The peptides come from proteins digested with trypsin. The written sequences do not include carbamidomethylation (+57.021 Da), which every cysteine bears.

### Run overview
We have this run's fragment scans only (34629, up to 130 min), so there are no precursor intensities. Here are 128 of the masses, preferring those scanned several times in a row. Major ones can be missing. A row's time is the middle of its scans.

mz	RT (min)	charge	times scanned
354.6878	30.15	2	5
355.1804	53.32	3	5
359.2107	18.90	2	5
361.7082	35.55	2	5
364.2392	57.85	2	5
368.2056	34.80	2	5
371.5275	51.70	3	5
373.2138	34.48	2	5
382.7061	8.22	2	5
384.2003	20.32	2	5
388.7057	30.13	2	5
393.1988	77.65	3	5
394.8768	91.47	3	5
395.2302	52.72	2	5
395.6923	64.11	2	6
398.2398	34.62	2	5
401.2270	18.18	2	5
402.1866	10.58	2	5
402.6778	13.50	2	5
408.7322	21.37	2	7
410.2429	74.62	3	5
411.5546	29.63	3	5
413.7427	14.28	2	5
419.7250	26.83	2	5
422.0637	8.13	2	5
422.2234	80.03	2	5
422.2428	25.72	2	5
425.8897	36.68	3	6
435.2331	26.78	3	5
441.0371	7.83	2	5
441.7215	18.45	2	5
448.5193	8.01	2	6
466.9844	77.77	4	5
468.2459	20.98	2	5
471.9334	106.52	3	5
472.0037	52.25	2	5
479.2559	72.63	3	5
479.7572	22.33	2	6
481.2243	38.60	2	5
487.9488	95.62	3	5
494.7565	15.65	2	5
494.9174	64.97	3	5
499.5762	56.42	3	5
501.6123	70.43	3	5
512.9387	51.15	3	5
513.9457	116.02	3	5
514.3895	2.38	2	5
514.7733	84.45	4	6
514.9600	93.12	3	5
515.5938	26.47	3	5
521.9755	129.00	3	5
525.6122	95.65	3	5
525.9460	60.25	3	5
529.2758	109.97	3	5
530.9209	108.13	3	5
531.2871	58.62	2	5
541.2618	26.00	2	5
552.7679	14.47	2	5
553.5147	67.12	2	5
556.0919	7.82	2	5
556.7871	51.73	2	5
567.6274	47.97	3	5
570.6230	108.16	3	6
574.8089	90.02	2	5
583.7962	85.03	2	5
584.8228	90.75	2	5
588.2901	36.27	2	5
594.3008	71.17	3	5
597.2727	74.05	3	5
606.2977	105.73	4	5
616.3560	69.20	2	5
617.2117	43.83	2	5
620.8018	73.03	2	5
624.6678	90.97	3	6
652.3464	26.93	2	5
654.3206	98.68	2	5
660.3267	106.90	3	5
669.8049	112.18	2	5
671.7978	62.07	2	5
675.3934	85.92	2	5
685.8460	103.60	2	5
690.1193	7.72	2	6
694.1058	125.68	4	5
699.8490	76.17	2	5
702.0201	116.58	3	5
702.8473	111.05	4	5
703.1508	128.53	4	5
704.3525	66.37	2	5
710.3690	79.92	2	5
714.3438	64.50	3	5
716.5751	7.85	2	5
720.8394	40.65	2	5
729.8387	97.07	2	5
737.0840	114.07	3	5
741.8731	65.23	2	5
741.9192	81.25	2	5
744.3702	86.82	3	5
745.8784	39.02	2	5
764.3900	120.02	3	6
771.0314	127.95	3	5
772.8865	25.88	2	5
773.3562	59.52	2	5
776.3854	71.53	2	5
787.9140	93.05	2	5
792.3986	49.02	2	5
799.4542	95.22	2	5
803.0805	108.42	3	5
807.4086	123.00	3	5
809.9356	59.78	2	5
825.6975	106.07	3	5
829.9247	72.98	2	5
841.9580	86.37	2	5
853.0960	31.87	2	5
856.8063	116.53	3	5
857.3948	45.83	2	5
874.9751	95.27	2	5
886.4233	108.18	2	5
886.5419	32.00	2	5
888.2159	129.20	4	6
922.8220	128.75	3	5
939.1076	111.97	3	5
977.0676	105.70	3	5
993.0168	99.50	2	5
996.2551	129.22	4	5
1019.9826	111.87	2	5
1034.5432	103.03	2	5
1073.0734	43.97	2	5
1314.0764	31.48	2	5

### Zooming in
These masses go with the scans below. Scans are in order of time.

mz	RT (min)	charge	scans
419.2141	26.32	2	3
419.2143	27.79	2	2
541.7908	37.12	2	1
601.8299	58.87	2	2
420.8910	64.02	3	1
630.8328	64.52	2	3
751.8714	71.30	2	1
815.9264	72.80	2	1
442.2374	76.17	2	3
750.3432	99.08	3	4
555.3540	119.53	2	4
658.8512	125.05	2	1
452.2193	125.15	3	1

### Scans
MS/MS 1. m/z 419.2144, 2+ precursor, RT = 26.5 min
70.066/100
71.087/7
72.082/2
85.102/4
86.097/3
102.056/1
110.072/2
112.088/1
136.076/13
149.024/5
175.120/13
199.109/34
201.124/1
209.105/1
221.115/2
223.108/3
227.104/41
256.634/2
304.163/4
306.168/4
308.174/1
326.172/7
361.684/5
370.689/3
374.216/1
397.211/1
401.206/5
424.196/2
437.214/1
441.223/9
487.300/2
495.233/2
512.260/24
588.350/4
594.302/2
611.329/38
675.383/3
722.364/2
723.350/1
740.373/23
Possible identities:
#1 PEVAHER, 0.99
Annotated peaks: {"175.12": "y1", "304.16": "y2", "441.22": "y3", "512.26": "y4", "256.63": "y4²⁺", "611.33": "y5", "306.17": "y5²⁺", "740.37": "y6", "370.69": "y6²⁺", "227.10": "b2", "326.17": "b3", "397.21": "b4", "424.20": "y3-NH3", "495.23": "y4-NH3", "594.30": "y5-NH3", "722.36": "y6-H2O", "723.35": "y6-NH3", "361.68": "y6-H2O²⁺", "199.11": "a2", "209.11": "int(AH)", "308.17": "int(VAH)", "437.21": "int(EVAH)", "70.07": "immonium P", "72.08": "immonium V", "102.06": "immonium E", "110.07": "immonium H", "112.09": "immonium R-NH3"}

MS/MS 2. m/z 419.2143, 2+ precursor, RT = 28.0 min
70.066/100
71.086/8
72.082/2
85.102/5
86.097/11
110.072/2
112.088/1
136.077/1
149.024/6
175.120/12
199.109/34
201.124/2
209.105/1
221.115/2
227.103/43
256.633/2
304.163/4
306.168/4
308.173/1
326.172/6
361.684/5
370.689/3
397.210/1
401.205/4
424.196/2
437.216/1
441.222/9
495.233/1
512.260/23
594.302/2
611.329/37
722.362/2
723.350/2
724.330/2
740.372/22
The same precursor as scan 1. Shared peaks include that scan's y2, y3, y4, y4²⁺, y5, y5²⁺, y6 and y6²⁺.
Possible identities:
#1 PEVAHER, 0.99
Annotated peaks: {"175.12": "y1", "304.16": "y2", "441.22": "y3", "512.26": "y4", "256.63": "y4²⁺", "611.33": "y5", "306.17": "y5²⁺", "740.37": "y6", "370.69": "y6²⁺", "227.10": "b2", "326.17": "b3", "397.21": "b4", "424.20": "y3-NH3", "495.23": "y4-NH3", "594.30": "y5-NH3", "722.36": "y6-H2O", "723.35": "y6-NH3", "361.68": "y6-H2O²⁺", "199.11": "a2", "209.11": "int(AH)", "308.17": "int(VAH)", "437.22": "int(EVAH)", "70.07": "immonium P", "72.08": "immonium V", "110.07": "immonium H", "112.09": "immonium R-NH3"}

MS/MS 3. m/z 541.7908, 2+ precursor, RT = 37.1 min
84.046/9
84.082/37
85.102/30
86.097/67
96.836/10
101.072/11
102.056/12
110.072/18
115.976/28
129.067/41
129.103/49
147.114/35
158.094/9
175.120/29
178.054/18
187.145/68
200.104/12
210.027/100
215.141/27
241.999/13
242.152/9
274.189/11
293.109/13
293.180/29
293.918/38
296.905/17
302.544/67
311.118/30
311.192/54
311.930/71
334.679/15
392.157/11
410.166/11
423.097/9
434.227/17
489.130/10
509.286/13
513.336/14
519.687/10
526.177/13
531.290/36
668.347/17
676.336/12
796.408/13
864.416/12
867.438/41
Possible identities:
#1 TLAGAHGAEVR isolated at M+1, 0.99
Annotated peaks: {"175.12": "y1", "274.19": "y2", "531.29": "y5", "668.35": "y6", "334.68": "y6²⁺", "796.41": "y8", "867.44": "y9", "434.23": "y9²⁺", "215.14": "b2", "158.09": "y1-NH3", "187.15": "a2", "200.10": "int(AGA)", "242.15": "int(LAG)", "84.05": "immonium E-H2O", "86.10": "immonium L/I", "102.06": "immonium E", "110.07": "immonium H"}

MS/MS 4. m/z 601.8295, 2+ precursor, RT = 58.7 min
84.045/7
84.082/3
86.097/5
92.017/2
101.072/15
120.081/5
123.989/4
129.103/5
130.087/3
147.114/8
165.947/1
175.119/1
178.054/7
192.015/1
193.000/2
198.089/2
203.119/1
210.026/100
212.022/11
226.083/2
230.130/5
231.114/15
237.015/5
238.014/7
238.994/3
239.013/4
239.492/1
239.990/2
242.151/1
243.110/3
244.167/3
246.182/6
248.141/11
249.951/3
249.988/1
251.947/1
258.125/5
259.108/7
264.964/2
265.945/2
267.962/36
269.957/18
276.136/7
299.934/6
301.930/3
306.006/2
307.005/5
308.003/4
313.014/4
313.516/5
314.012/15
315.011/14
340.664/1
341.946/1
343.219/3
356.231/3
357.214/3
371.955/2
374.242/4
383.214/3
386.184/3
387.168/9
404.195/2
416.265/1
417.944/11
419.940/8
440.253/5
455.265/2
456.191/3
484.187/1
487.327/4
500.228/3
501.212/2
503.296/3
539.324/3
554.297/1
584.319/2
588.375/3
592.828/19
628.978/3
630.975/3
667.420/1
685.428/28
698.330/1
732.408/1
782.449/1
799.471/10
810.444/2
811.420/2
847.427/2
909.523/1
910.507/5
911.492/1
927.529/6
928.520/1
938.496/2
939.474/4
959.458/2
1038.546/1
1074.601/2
Possible identities:
#1 QFQNPTLQVK, 0.99
Annotated peaks: {"147.11": "y1", "246.18": "y2", "374.24": "y3", "487.33": "y4", "588.38": "y5", "685.43": "y6", "343.22": "y6²⁺", "799.47": "y7", "927.53": "y8", "1074.60": "y9", "276.14": "b2", "404.20": "b3", "129.10": "y1-H2O", "130.09": "y1-NH3", "356.23": "y3-H2O", "357.21": "y3-NH3", "667.42": "y6-H2O", "782.45": "y7-NH3", "909.52": "y8-H2O", "910.51": "y8-NH3", "455.27": "y8-H2O²⁺", "258.13": "b2-H2O", "259.11": "b2-NH3", "386.18": "b3-H2O", "387.17": "b3-NH3", "500.23": "b4-H2O", "501.21": "b4-NH3", "698.33": "b6-H2O", "811.42": "b7-H2O", "939.47": "b8-H2O", "1038.55": "b9-H2O", "101.07": "a1", "248.14": "a2", "592.83": "prec-H2O²⁺", "440.25": "int(PTLQ)", "539.32": "int(PTLQV)", "84.05": "immonium Q-NH3", "84.08": "immonium K-NH3", "86.10": "immonium L/I", "120.08": "immonium F"}

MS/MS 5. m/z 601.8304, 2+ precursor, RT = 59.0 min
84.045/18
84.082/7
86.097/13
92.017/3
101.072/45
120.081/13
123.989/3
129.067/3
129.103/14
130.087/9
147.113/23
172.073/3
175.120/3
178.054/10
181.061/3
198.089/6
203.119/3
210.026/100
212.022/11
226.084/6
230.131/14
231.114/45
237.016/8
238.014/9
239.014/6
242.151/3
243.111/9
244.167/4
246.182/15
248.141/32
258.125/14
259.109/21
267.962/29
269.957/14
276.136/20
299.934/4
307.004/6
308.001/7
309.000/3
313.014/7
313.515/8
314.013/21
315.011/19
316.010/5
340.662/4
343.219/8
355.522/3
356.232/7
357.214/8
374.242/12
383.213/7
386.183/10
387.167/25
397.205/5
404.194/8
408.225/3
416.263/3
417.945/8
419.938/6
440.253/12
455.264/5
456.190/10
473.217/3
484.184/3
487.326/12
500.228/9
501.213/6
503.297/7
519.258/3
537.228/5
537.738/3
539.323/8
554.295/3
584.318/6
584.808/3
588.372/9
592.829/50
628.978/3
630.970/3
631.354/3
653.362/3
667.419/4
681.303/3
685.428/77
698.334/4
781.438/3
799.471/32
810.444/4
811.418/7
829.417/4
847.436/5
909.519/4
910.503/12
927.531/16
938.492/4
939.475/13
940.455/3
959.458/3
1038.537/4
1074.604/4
The same precursor as scan 4 and at about the same time. Recurring here: scan 4's y3, y4, y5, y6, y6²⁺, y7, y8 and y9.
Possible identities:
#1 QFQNPTLQVK, 0.99
Annotated peaks: {"147.11": "y1", "246.18": "y2", "374.24": "y3", "487.33": "y4", "588.37": "y5", "685.43": "y6", "343.22": "y6²⁺", "799.47": "y7", "927.53": "y8", "1074.60": "y9", "276.14": "b2", "404.19": "b3", "829.42": "b7", "129.10": "y1-H2O", "130.09": "y1-NH3", "356.23": "y3-H2O", "357.21": "y3-NH3", "667.42": "y6-H2O", "909.52": "y8-H2O", "910.50": "y8-NH3", "455.26": "y8-H2O²⁺", "258.13": "b2-H2O", "259.11": "b2-NH3", "386.18": "b3-H2O", "387.17": "b3-NH3", "500.23": "b4-H2O", "501.21": "b4-NH3", "698.33": "b6-H2O", "811.42": "b7-H2O", "939.48": "b8-H2O", "940.46": "b8-NH3", "1038.54": "b9-H2O", "101.07": "a1", "248.14": "a2", "592.83": "prec-H2O²⁺", "242.15": "int(LQ)", "243.11": "int(QN)", "440.25": "int(PTLQ)", "539.32": "int(PTLQV)", "84.05": "immonium Q-NH3", "84.08": "immonium K-NH3", "86.10": "immonium L/I", "120.08": "immonium F"}

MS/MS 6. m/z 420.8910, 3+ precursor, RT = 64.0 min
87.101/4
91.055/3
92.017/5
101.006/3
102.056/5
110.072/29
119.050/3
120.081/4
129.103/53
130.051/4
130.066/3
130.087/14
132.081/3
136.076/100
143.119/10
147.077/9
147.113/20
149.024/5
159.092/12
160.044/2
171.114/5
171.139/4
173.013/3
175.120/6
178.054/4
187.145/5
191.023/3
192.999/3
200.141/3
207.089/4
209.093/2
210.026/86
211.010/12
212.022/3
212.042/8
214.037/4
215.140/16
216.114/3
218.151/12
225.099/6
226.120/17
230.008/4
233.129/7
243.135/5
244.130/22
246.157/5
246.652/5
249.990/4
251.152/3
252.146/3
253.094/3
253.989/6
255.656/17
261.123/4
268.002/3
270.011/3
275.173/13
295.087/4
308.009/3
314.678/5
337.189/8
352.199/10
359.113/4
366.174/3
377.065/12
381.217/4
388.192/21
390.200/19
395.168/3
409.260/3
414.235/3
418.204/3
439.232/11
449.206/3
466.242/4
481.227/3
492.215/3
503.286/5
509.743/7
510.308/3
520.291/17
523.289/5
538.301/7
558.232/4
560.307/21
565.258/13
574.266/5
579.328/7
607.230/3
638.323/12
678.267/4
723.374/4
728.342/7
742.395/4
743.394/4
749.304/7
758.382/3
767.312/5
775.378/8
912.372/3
Possible identities:
#1 TLHSVYGLDKQ, 0.99
Annotated peaks: {"147.08": "y1", "275.17": "y2", "390.20": "y3", "503.29": "y4", "252.15": "y4²⁺", "560.31": "y5", "723.37": "y6", "215.14": "b2", "352.20": "b3", "439.23": "b4", "538.30": "b5", "758.38": "b7", "130.05": "y1-NH3", "520.29": "b5-H2O", "187.15": "a2", "510.31": "a5", "414.24": "int(GLDK)", "449.21": "int(YGLD)", "110.07": "immonium H", "136.08": "immonium Y"}

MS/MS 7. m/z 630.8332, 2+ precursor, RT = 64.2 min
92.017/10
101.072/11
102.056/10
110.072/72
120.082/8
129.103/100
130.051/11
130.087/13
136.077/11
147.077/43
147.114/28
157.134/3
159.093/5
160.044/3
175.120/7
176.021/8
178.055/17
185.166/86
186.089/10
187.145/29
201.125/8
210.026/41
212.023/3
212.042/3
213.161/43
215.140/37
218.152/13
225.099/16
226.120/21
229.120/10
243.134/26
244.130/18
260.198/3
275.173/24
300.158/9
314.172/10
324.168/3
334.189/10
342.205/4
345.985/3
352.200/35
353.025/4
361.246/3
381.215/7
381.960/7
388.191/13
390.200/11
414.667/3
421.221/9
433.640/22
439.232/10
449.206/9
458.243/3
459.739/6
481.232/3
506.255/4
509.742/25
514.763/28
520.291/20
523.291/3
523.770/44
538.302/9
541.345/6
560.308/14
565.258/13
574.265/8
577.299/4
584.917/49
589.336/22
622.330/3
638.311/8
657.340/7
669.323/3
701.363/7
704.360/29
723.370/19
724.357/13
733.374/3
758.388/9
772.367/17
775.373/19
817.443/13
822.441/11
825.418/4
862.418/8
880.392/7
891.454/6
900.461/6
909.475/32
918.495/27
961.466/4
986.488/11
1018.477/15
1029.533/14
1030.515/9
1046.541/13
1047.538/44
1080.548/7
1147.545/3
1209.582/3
Same neutral mass as scan 6, at another charge and at about the same time. Recurring here: scan 6's b4, b5, b7, y1, y2, y3, y5 and y6.
Possible identities:
#1 TLHSVYGLDKQ, 0.99
Annotated peaks: {"147.08": "y1", "275.17": "y2", "390.20": "y3", "560.31": "y5", "723.37": "y6", "822.44": "y7", "909.48": "y8", "1046.54": "y9", "523.77": "y9²⁺", "215.14": "b2", "352.20": "b3", "439.23": "b4", "538.30": "b5", "701.36": "b6", "758.39": "b7", "130.05": "y1-NH3", "891.45": "y8-H2O", "514.76": "y9-H2O²⁺", "334.19": "b3-H2O", "421.22": "b4-H2O", "520.29": "b5-H2O", "187.15": "a2", "622.33": "prec-NH3²⁺", "324.17": "int(HSV)", "449.21": "int(YGLD)", "101.07": "immonium Q", "110.07": "immonium H", "136.08": "immonium Y"}
Further peaks fit a co-eluting peptide: IVETLDGGNTLK, 2+, precursor 630.35. Ions: y1 147.11, b2 213.16, y2 260.20, b3 342.21, y3 361.25, y6 589.34, y7 704.36, y8 817.44, y9 918.50, y10 1047.54

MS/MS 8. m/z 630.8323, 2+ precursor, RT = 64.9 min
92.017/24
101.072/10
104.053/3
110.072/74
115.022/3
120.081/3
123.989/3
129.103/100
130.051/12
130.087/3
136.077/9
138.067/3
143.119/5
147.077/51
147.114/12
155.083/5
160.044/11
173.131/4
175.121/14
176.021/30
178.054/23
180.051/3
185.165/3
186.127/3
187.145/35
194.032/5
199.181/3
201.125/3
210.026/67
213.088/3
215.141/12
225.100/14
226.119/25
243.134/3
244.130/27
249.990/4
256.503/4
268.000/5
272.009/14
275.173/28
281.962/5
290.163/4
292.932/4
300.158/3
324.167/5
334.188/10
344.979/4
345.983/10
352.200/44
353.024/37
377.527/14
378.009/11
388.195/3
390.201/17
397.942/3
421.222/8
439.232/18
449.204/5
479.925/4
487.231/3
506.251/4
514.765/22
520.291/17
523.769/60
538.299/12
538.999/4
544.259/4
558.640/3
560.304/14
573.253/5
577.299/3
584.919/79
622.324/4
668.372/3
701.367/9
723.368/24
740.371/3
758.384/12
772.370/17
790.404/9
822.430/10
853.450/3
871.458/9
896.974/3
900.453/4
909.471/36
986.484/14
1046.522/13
The same neutral mass as scan 6, at another charge. The peaks in common include scan 6's b4, b5, b7, y1, y2, y3, y5 and y6.
Possible identities:
#1 TLHSVYGLDKQ, 0.99
Annotated peaks: {"147.08": "y1", "275.17": "y2", "390.20": "y3", "560.30": "y5", "723.37": "y6", "822.43": "y7", "909.47": "y8", "1046.52": "y9", "523.77": "y9²⁺", "215.14": "b2", "352.20": "b3", "439.23": "b4", "538.30": "b5", "701.37": "b6", "758.38": "b7", "871.46": "b8", "986.48": "b9", "130.05": "y1-NH3", "514.77": "y9-H2O²⁺", "334.19": "b3-H2O", "421.22": "b4-H2O", "520.29": "b5-H2O", "740.37": "b7-H2O", "853.45": "b8-H2O", "187.15": "a2", "622.32": "prec-NH3²⁺", "225.10": "int(HS)", "244.13": "int(DK)", "324.17": "int(HSV)", "449.20": "int(YGLD)", "487.23": "int(HSVY)", "101.07": "immonium Q", "110.07": "immonium H", "136.08": "immonium Y"}

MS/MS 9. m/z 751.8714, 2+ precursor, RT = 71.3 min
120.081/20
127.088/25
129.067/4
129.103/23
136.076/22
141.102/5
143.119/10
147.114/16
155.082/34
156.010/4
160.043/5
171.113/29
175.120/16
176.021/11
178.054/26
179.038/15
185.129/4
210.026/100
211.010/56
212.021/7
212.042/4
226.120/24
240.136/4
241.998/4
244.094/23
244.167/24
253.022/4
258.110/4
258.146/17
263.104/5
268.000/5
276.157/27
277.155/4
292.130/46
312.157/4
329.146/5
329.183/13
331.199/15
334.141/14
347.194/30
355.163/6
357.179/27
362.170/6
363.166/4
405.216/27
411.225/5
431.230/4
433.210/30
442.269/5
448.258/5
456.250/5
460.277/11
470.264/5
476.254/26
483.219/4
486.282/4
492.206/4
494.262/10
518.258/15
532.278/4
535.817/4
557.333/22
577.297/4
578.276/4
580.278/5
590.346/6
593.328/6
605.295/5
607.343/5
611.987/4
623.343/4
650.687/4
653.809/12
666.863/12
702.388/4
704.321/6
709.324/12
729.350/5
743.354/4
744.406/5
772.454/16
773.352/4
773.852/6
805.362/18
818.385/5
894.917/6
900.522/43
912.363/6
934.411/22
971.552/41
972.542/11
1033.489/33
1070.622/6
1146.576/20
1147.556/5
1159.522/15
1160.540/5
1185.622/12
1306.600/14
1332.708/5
Possible identities:
#1 GDALLVEAADGSEQK, 0.80
Annotated peaks: {"147.11": "y1", "805.36": "y8", "934.41": "y9", "1033.49": "y10", "1146.58": "y11", "244.09": "b3", "357.18": "b4", "470.26": "b5", "129.10": "y1-H2O", "258.15": "y2-NH3", "329.18": "a4", "442.27": "a5", "743.35": "prec-NH3²⁺"}
Further peaks fit a co-eluting peptide: VAFDVAGASKPAIEK, 2+, precursor 751.91. Ions: b2 171.11, y2 276.16, b4 433.21, y4 460.28, b5 532.28, y5 557.33, y9 900.52, y10 971.55, y11 1070.62

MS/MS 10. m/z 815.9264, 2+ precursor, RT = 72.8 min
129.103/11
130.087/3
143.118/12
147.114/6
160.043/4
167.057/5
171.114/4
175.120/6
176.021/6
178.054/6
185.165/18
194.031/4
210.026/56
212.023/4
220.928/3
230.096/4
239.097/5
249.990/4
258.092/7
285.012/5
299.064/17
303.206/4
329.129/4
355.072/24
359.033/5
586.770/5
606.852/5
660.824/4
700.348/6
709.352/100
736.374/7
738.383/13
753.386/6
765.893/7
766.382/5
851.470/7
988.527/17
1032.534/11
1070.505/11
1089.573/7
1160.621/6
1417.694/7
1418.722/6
Possible identities:
#1 VLPCATHLSGQYGVK isolated at M+1, 0.99
Annotated peaks: {"147.11": "y1", "303.21": "y3", "738.38": "y7", "851.47": "y8", "988.53": "y9", "1089.57": "y10", "1160.62": "y11", "660.82": "y12²⁺", "1417.69": "y13", "709.35": "y13²⁺", "765.89": "y14²⁺", "129.10": "y1-H2O", "130.09": "y1-NH3", "700.35": "y13-H2O²⁺", "185.17": "a2", "230.10": "int(PC-CO)", "258.09": "int(PC)", "329.13": "int(PCA)"}

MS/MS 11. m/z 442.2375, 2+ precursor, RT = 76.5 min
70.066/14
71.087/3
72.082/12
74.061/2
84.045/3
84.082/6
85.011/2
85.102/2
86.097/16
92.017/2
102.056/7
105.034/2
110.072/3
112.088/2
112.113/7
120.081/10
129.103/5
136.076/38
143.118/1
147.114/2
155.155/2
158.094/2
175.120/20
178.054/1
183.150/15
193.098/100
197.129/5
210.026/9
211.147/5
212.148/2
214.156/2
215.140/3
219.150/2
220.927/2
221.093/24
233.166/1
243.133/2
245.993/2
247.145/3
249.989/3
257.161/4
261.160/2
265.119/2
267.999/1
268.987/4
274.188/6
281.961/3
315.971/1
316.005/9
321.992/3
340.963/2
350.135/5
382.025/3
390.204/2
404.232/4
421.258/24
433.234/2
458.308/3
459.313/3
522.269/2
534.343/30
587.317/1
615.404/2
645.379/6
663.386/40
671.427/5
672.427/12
Possible identities:
#1 GYEIFVR, 0.99
Annotated peaks: {"175.12": "y1", "274.19": "y2", "421.26": "y3", "534.34": "y4", "663.39": "y5", "221.09": "b2", "350.14": "b3", "158.09": "y1-NH3", "257.16": "y2-NH3", "404.23": "y3-NH3", "645.38": "y5-H2O", "193.10": "a2", "433.23": "prec-H2O²⁺", "215.14": "int(EI-CO)", "219.15": "int(FV-CO)", "233.17": "int(IF-CO)", "243.13": "int(EI)", "247.15": "int(FV)", "261.16": "int(IF)", "390.20": "int(EIF)", "72.08": "immonium V", "84.05": "immonium E-H2O", "86.10": "immonium L/I", "102.06": "immonium E", "112.09": "immonium R-NH3", "120.08": "immonium F", "136.08": "immonium Y"}

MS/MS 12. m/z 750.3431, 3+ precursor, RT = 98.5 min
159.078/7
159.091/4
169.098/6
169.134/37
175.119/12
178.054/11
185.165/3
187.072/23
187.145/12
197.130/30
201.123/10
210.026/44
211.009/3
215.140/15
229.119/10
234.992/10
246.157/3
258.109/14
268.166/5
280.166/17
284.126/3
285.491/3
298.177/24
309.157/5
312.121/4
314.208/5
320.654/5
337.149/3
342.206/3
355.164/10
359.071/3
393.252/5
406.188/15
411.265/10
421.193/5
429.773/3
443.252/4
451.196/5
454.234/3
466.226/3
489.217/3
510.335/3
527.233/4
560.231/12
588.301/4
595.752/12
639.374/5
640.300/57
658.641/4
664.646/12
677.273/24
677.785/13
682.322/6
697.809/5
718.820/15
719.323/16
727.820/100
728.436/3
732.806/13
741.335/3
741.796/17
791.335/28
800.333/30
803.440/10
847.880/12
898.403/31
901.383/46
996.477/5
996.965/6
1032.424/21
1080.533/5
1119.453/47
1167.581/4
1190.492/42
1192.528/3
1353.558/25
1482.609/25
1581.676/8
Possible identities:
#1 ADAPVTIVEYASMTCPHCAR, 0.99
Annotated peaks: {"175.12": "y1", "246.16": "y2", "406.19": "y3", "640.30": "y5", "320.65": "y5²⁺", "800.33": "y6", "901.38": "y7", "451.20": "y7²⁺", "1032.42": "y8", "1119.45": "y9", "560.23": "y9²⁺", "1190.49": "y10", "595.75": "y10²⁺", "1353.56": "y11", "677.27": "y11²⁺", "1482.61": "y12", "741.80": "y12²⁺", "1581.68": "y13", "791.34": "y13²⁺", "847.88": "y14²⁺", "898.40": "y15²⁺", "996.48": "y17²⁺", "664.65": "y17³⁺", "187.07": "b2", "258.11": "b3", "355.16": "b4", "454.23": "b5", "732.81": "y12-H2O²⁺", "337.15": "b4-H2O", "159.08": "a2", "169.10": "int(AP)", "169.13": "int(PV-CO)", "187.15": "int(TI-CO)", "197.13": "int(PV)", "201.12": "int(VT)", "215.14": "int(TI)", "229.12": "int(VE)", "268.17": "int(APV)", "280.17": "int(PVT-H2O)", "284.13": "int(DAP)", "298.18": "int(PVT)", "314.21": "int(VTI)", "342.21": "int(IVE)", "411.27": "int(PVTI)", "443.25": "int(TIVE)", "639.37": "int(PVTIVE)"}

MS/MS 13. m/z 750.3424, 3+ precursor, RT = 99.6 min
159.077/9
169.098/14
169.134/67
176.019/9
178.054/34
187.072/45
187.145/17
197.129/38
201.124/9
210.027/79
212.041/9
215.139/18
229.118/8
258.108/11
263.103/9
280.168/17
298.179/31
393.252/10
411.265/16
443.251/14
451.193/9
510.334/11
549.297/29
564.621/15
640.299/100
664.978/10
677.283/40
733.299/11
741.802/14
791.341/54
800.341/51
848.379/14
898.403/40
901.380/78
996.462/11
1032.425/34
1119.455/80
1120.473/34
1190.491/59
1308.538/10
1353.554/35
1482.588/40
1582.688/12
Same precursor as scan 12. Shared peaks include scan 12's y10, y11, y11²⁺, y12, y12²⁺, y13²⁺, y15²⁺ and y17²⁺.
Possible identities:
#1 ADAPVTIVEYASMTCPHCAR, 0.99
Annotated peaks: {"640.30": "y5", "800.34": "y6", "901.38": "y7", "451.19": "y7²⁺", "1032.43": "y8", "1119.46": "y9", "1190.49": "y10", "1353.55": "y11", "677.28": "y11²⁺", "1482.59": "y12", "741.80": "y12²⁺", "791.34": "y13²⁺", "898.40": "y15²⁺", "996.46": "y17²⁺", "187.07": "b2", "258.11": "b3", "733.30": "y12-NH3²⁺", "159.08": "a2", "169.10": "int(AP)", "169.13": "int(PV-CO)", "187.15": "int(TI-CO)", "197.13": "int(PV)", "201.12": "int(VT)", "215.14": "int(TI)", "229.12": "int(VE)", "280.17": "int(PVT-H2O)", "298.18": "int(PVT)", "411.27": "int(PVTI)", "443.25": "int(TIVE)", "510.33": "int(PVTIV)"}

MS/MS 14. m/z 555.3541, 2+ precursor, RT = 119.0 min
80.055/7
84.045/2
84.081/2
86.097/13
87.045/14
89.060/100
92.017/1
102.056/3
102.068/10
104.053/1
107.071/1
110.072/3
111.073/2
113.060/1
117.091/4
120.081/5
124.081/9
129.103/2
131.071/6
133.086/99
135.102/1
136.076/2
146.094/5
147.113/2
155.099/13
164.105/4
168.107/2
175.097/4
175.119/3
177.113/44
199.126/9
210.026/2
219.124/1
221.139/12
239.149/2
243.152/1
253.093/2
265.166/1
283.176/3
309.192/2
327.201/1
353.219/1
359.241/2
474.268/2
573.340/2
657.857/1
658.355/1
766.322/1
Possible identities: no peptide assigned

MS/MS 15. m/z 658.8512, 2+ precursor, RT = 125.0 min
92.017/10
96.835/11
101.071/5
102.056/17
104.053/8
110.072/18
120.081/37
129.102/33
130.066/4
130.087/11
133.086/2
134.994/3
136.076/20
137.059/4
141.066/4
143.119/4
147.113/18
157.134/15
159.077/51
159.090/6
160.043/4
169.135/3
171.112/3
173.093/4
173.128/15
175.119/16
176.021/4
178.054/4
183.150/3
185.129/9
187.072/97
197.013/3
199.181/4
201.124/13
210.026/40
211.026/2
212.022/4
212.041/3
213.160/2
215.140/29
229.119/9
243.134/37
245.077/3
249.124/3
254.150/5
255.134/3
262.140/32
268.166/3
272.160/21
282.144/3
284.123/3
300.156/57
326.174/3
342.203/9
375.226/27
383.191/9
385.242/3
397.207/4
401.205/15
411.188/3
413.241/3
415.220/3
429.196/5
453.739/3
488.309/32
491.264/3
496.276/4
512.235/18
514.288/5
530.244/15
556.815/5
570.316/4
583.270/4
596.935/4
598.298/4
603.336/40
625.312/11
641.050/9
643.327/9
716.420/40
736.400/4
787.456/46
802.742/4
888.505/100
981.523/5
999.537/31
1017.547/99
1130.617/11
Possible identities:
#1 DAIETALDLLDK, 0.99
Annotated peaks: {"147.11": "y1", "262.14": "y2", "375.23": "y3", "488.31": "y4", "603.34": "y5", "716.42": "y6", "787.46": "y7", "888.51": "y8", "1017.55": "y9", "187.07": "b2", "300.16": "b3", "429.20": "b4", "530.24": "b5", "129.10": "y1-H2O", "130.09": "y1-NH3", "999.54": "y9-H2O", "556.82": "y10-H2O²⁺", "282.14": "b3-H2O", "411.19": "b4-H2O", "512.24": "b5-H2O", "583.27": "b6-H2O", "159.08": "a2", "272.16": "a3", "401.21": "a4", "157.13": "int(AI-CO)", "173.09": "int(TA)", "185.13": "int(AI)", "201.12": "int(LD-CO)", "215.14": "int(IE-CO)", "229.12": "int(LD)", "243.13": "int(IE)", "342.20": "int(LDL)", "413.24": "int(ALDL)", "415.22": "int(AIET)", "102.06": "immonium E"}

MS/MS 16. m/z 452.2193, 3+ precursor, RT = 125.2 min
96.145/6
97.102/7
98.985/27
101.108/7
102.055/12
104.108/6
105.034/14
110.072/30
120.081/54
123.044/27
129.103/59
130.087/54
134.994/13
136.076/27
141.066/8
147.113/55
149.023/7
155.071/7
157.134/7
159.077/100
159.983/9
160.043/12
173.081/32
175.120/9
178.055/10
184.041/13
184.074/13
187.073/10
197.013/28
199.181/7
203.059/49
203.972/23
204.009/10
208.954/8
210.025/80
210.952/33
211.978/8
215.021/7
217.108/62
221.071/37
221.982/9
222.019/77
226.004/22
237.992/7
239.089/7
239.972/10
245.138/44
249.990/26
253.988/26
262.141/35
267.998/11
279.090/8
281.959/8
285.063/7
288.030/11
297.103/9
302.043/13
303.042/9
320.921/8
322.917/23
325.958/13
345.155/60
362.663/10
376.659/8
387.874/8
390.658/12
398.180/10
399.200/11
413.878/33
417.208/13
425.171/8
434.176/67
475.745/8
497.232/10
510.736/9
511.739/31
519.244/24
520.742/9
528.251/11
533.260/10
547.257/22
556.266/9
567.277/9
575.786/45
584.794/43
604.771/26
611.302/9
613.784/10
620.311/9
Possible identities:
#1 DAIETALDLLDK plus a calcium ion in place of two protons (+37.947 Da), site not determined, 0.30
Annotated peaks: {"147.11": "y1", "262.14": "y2", "528.25": "y9²⁺", "584.79": "y10²⁺", "620.31": "y11²⁺", "413.88": "y11³⁺", "187.07": "b2", "129.10": "y1-H2O", "130.09": "y1-NH3", "519.24": "y9-H2O²⁺", "575.79": "y10-H2O²⁺", "611.30": "y11-H2O²⁺", "159.08": "a2", "101.11": "immonium K"}

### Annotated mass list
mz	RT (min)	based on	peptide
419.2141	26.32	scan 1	PEVAHER
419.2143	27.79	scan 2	PEVAHER
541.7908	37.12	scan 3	TLAGAHGAEVR isolated at M+1
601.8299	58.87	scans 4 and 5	QFQNPTLQVK
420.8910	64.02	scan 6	TLHSVYGLDKQ
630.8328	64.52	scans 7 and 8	TLHSVYGLDKQ
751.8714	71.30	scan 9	GDALLVEAADGSEQK (uncertain)
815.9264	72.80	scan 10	VLPCATHLSGQYGVK isolated at M+1
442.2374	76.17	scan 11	GYEIFVR
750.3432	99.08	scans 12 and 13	ADAPVTIVEYASMTCPHCAR
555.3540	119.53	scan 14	unassigned
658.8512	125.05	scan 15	DAIETALDLLDK
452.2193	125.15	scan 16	DAIETALDLLDK + a calcium ion in place of two protons (+37.947 Da) (site open) (only a guess)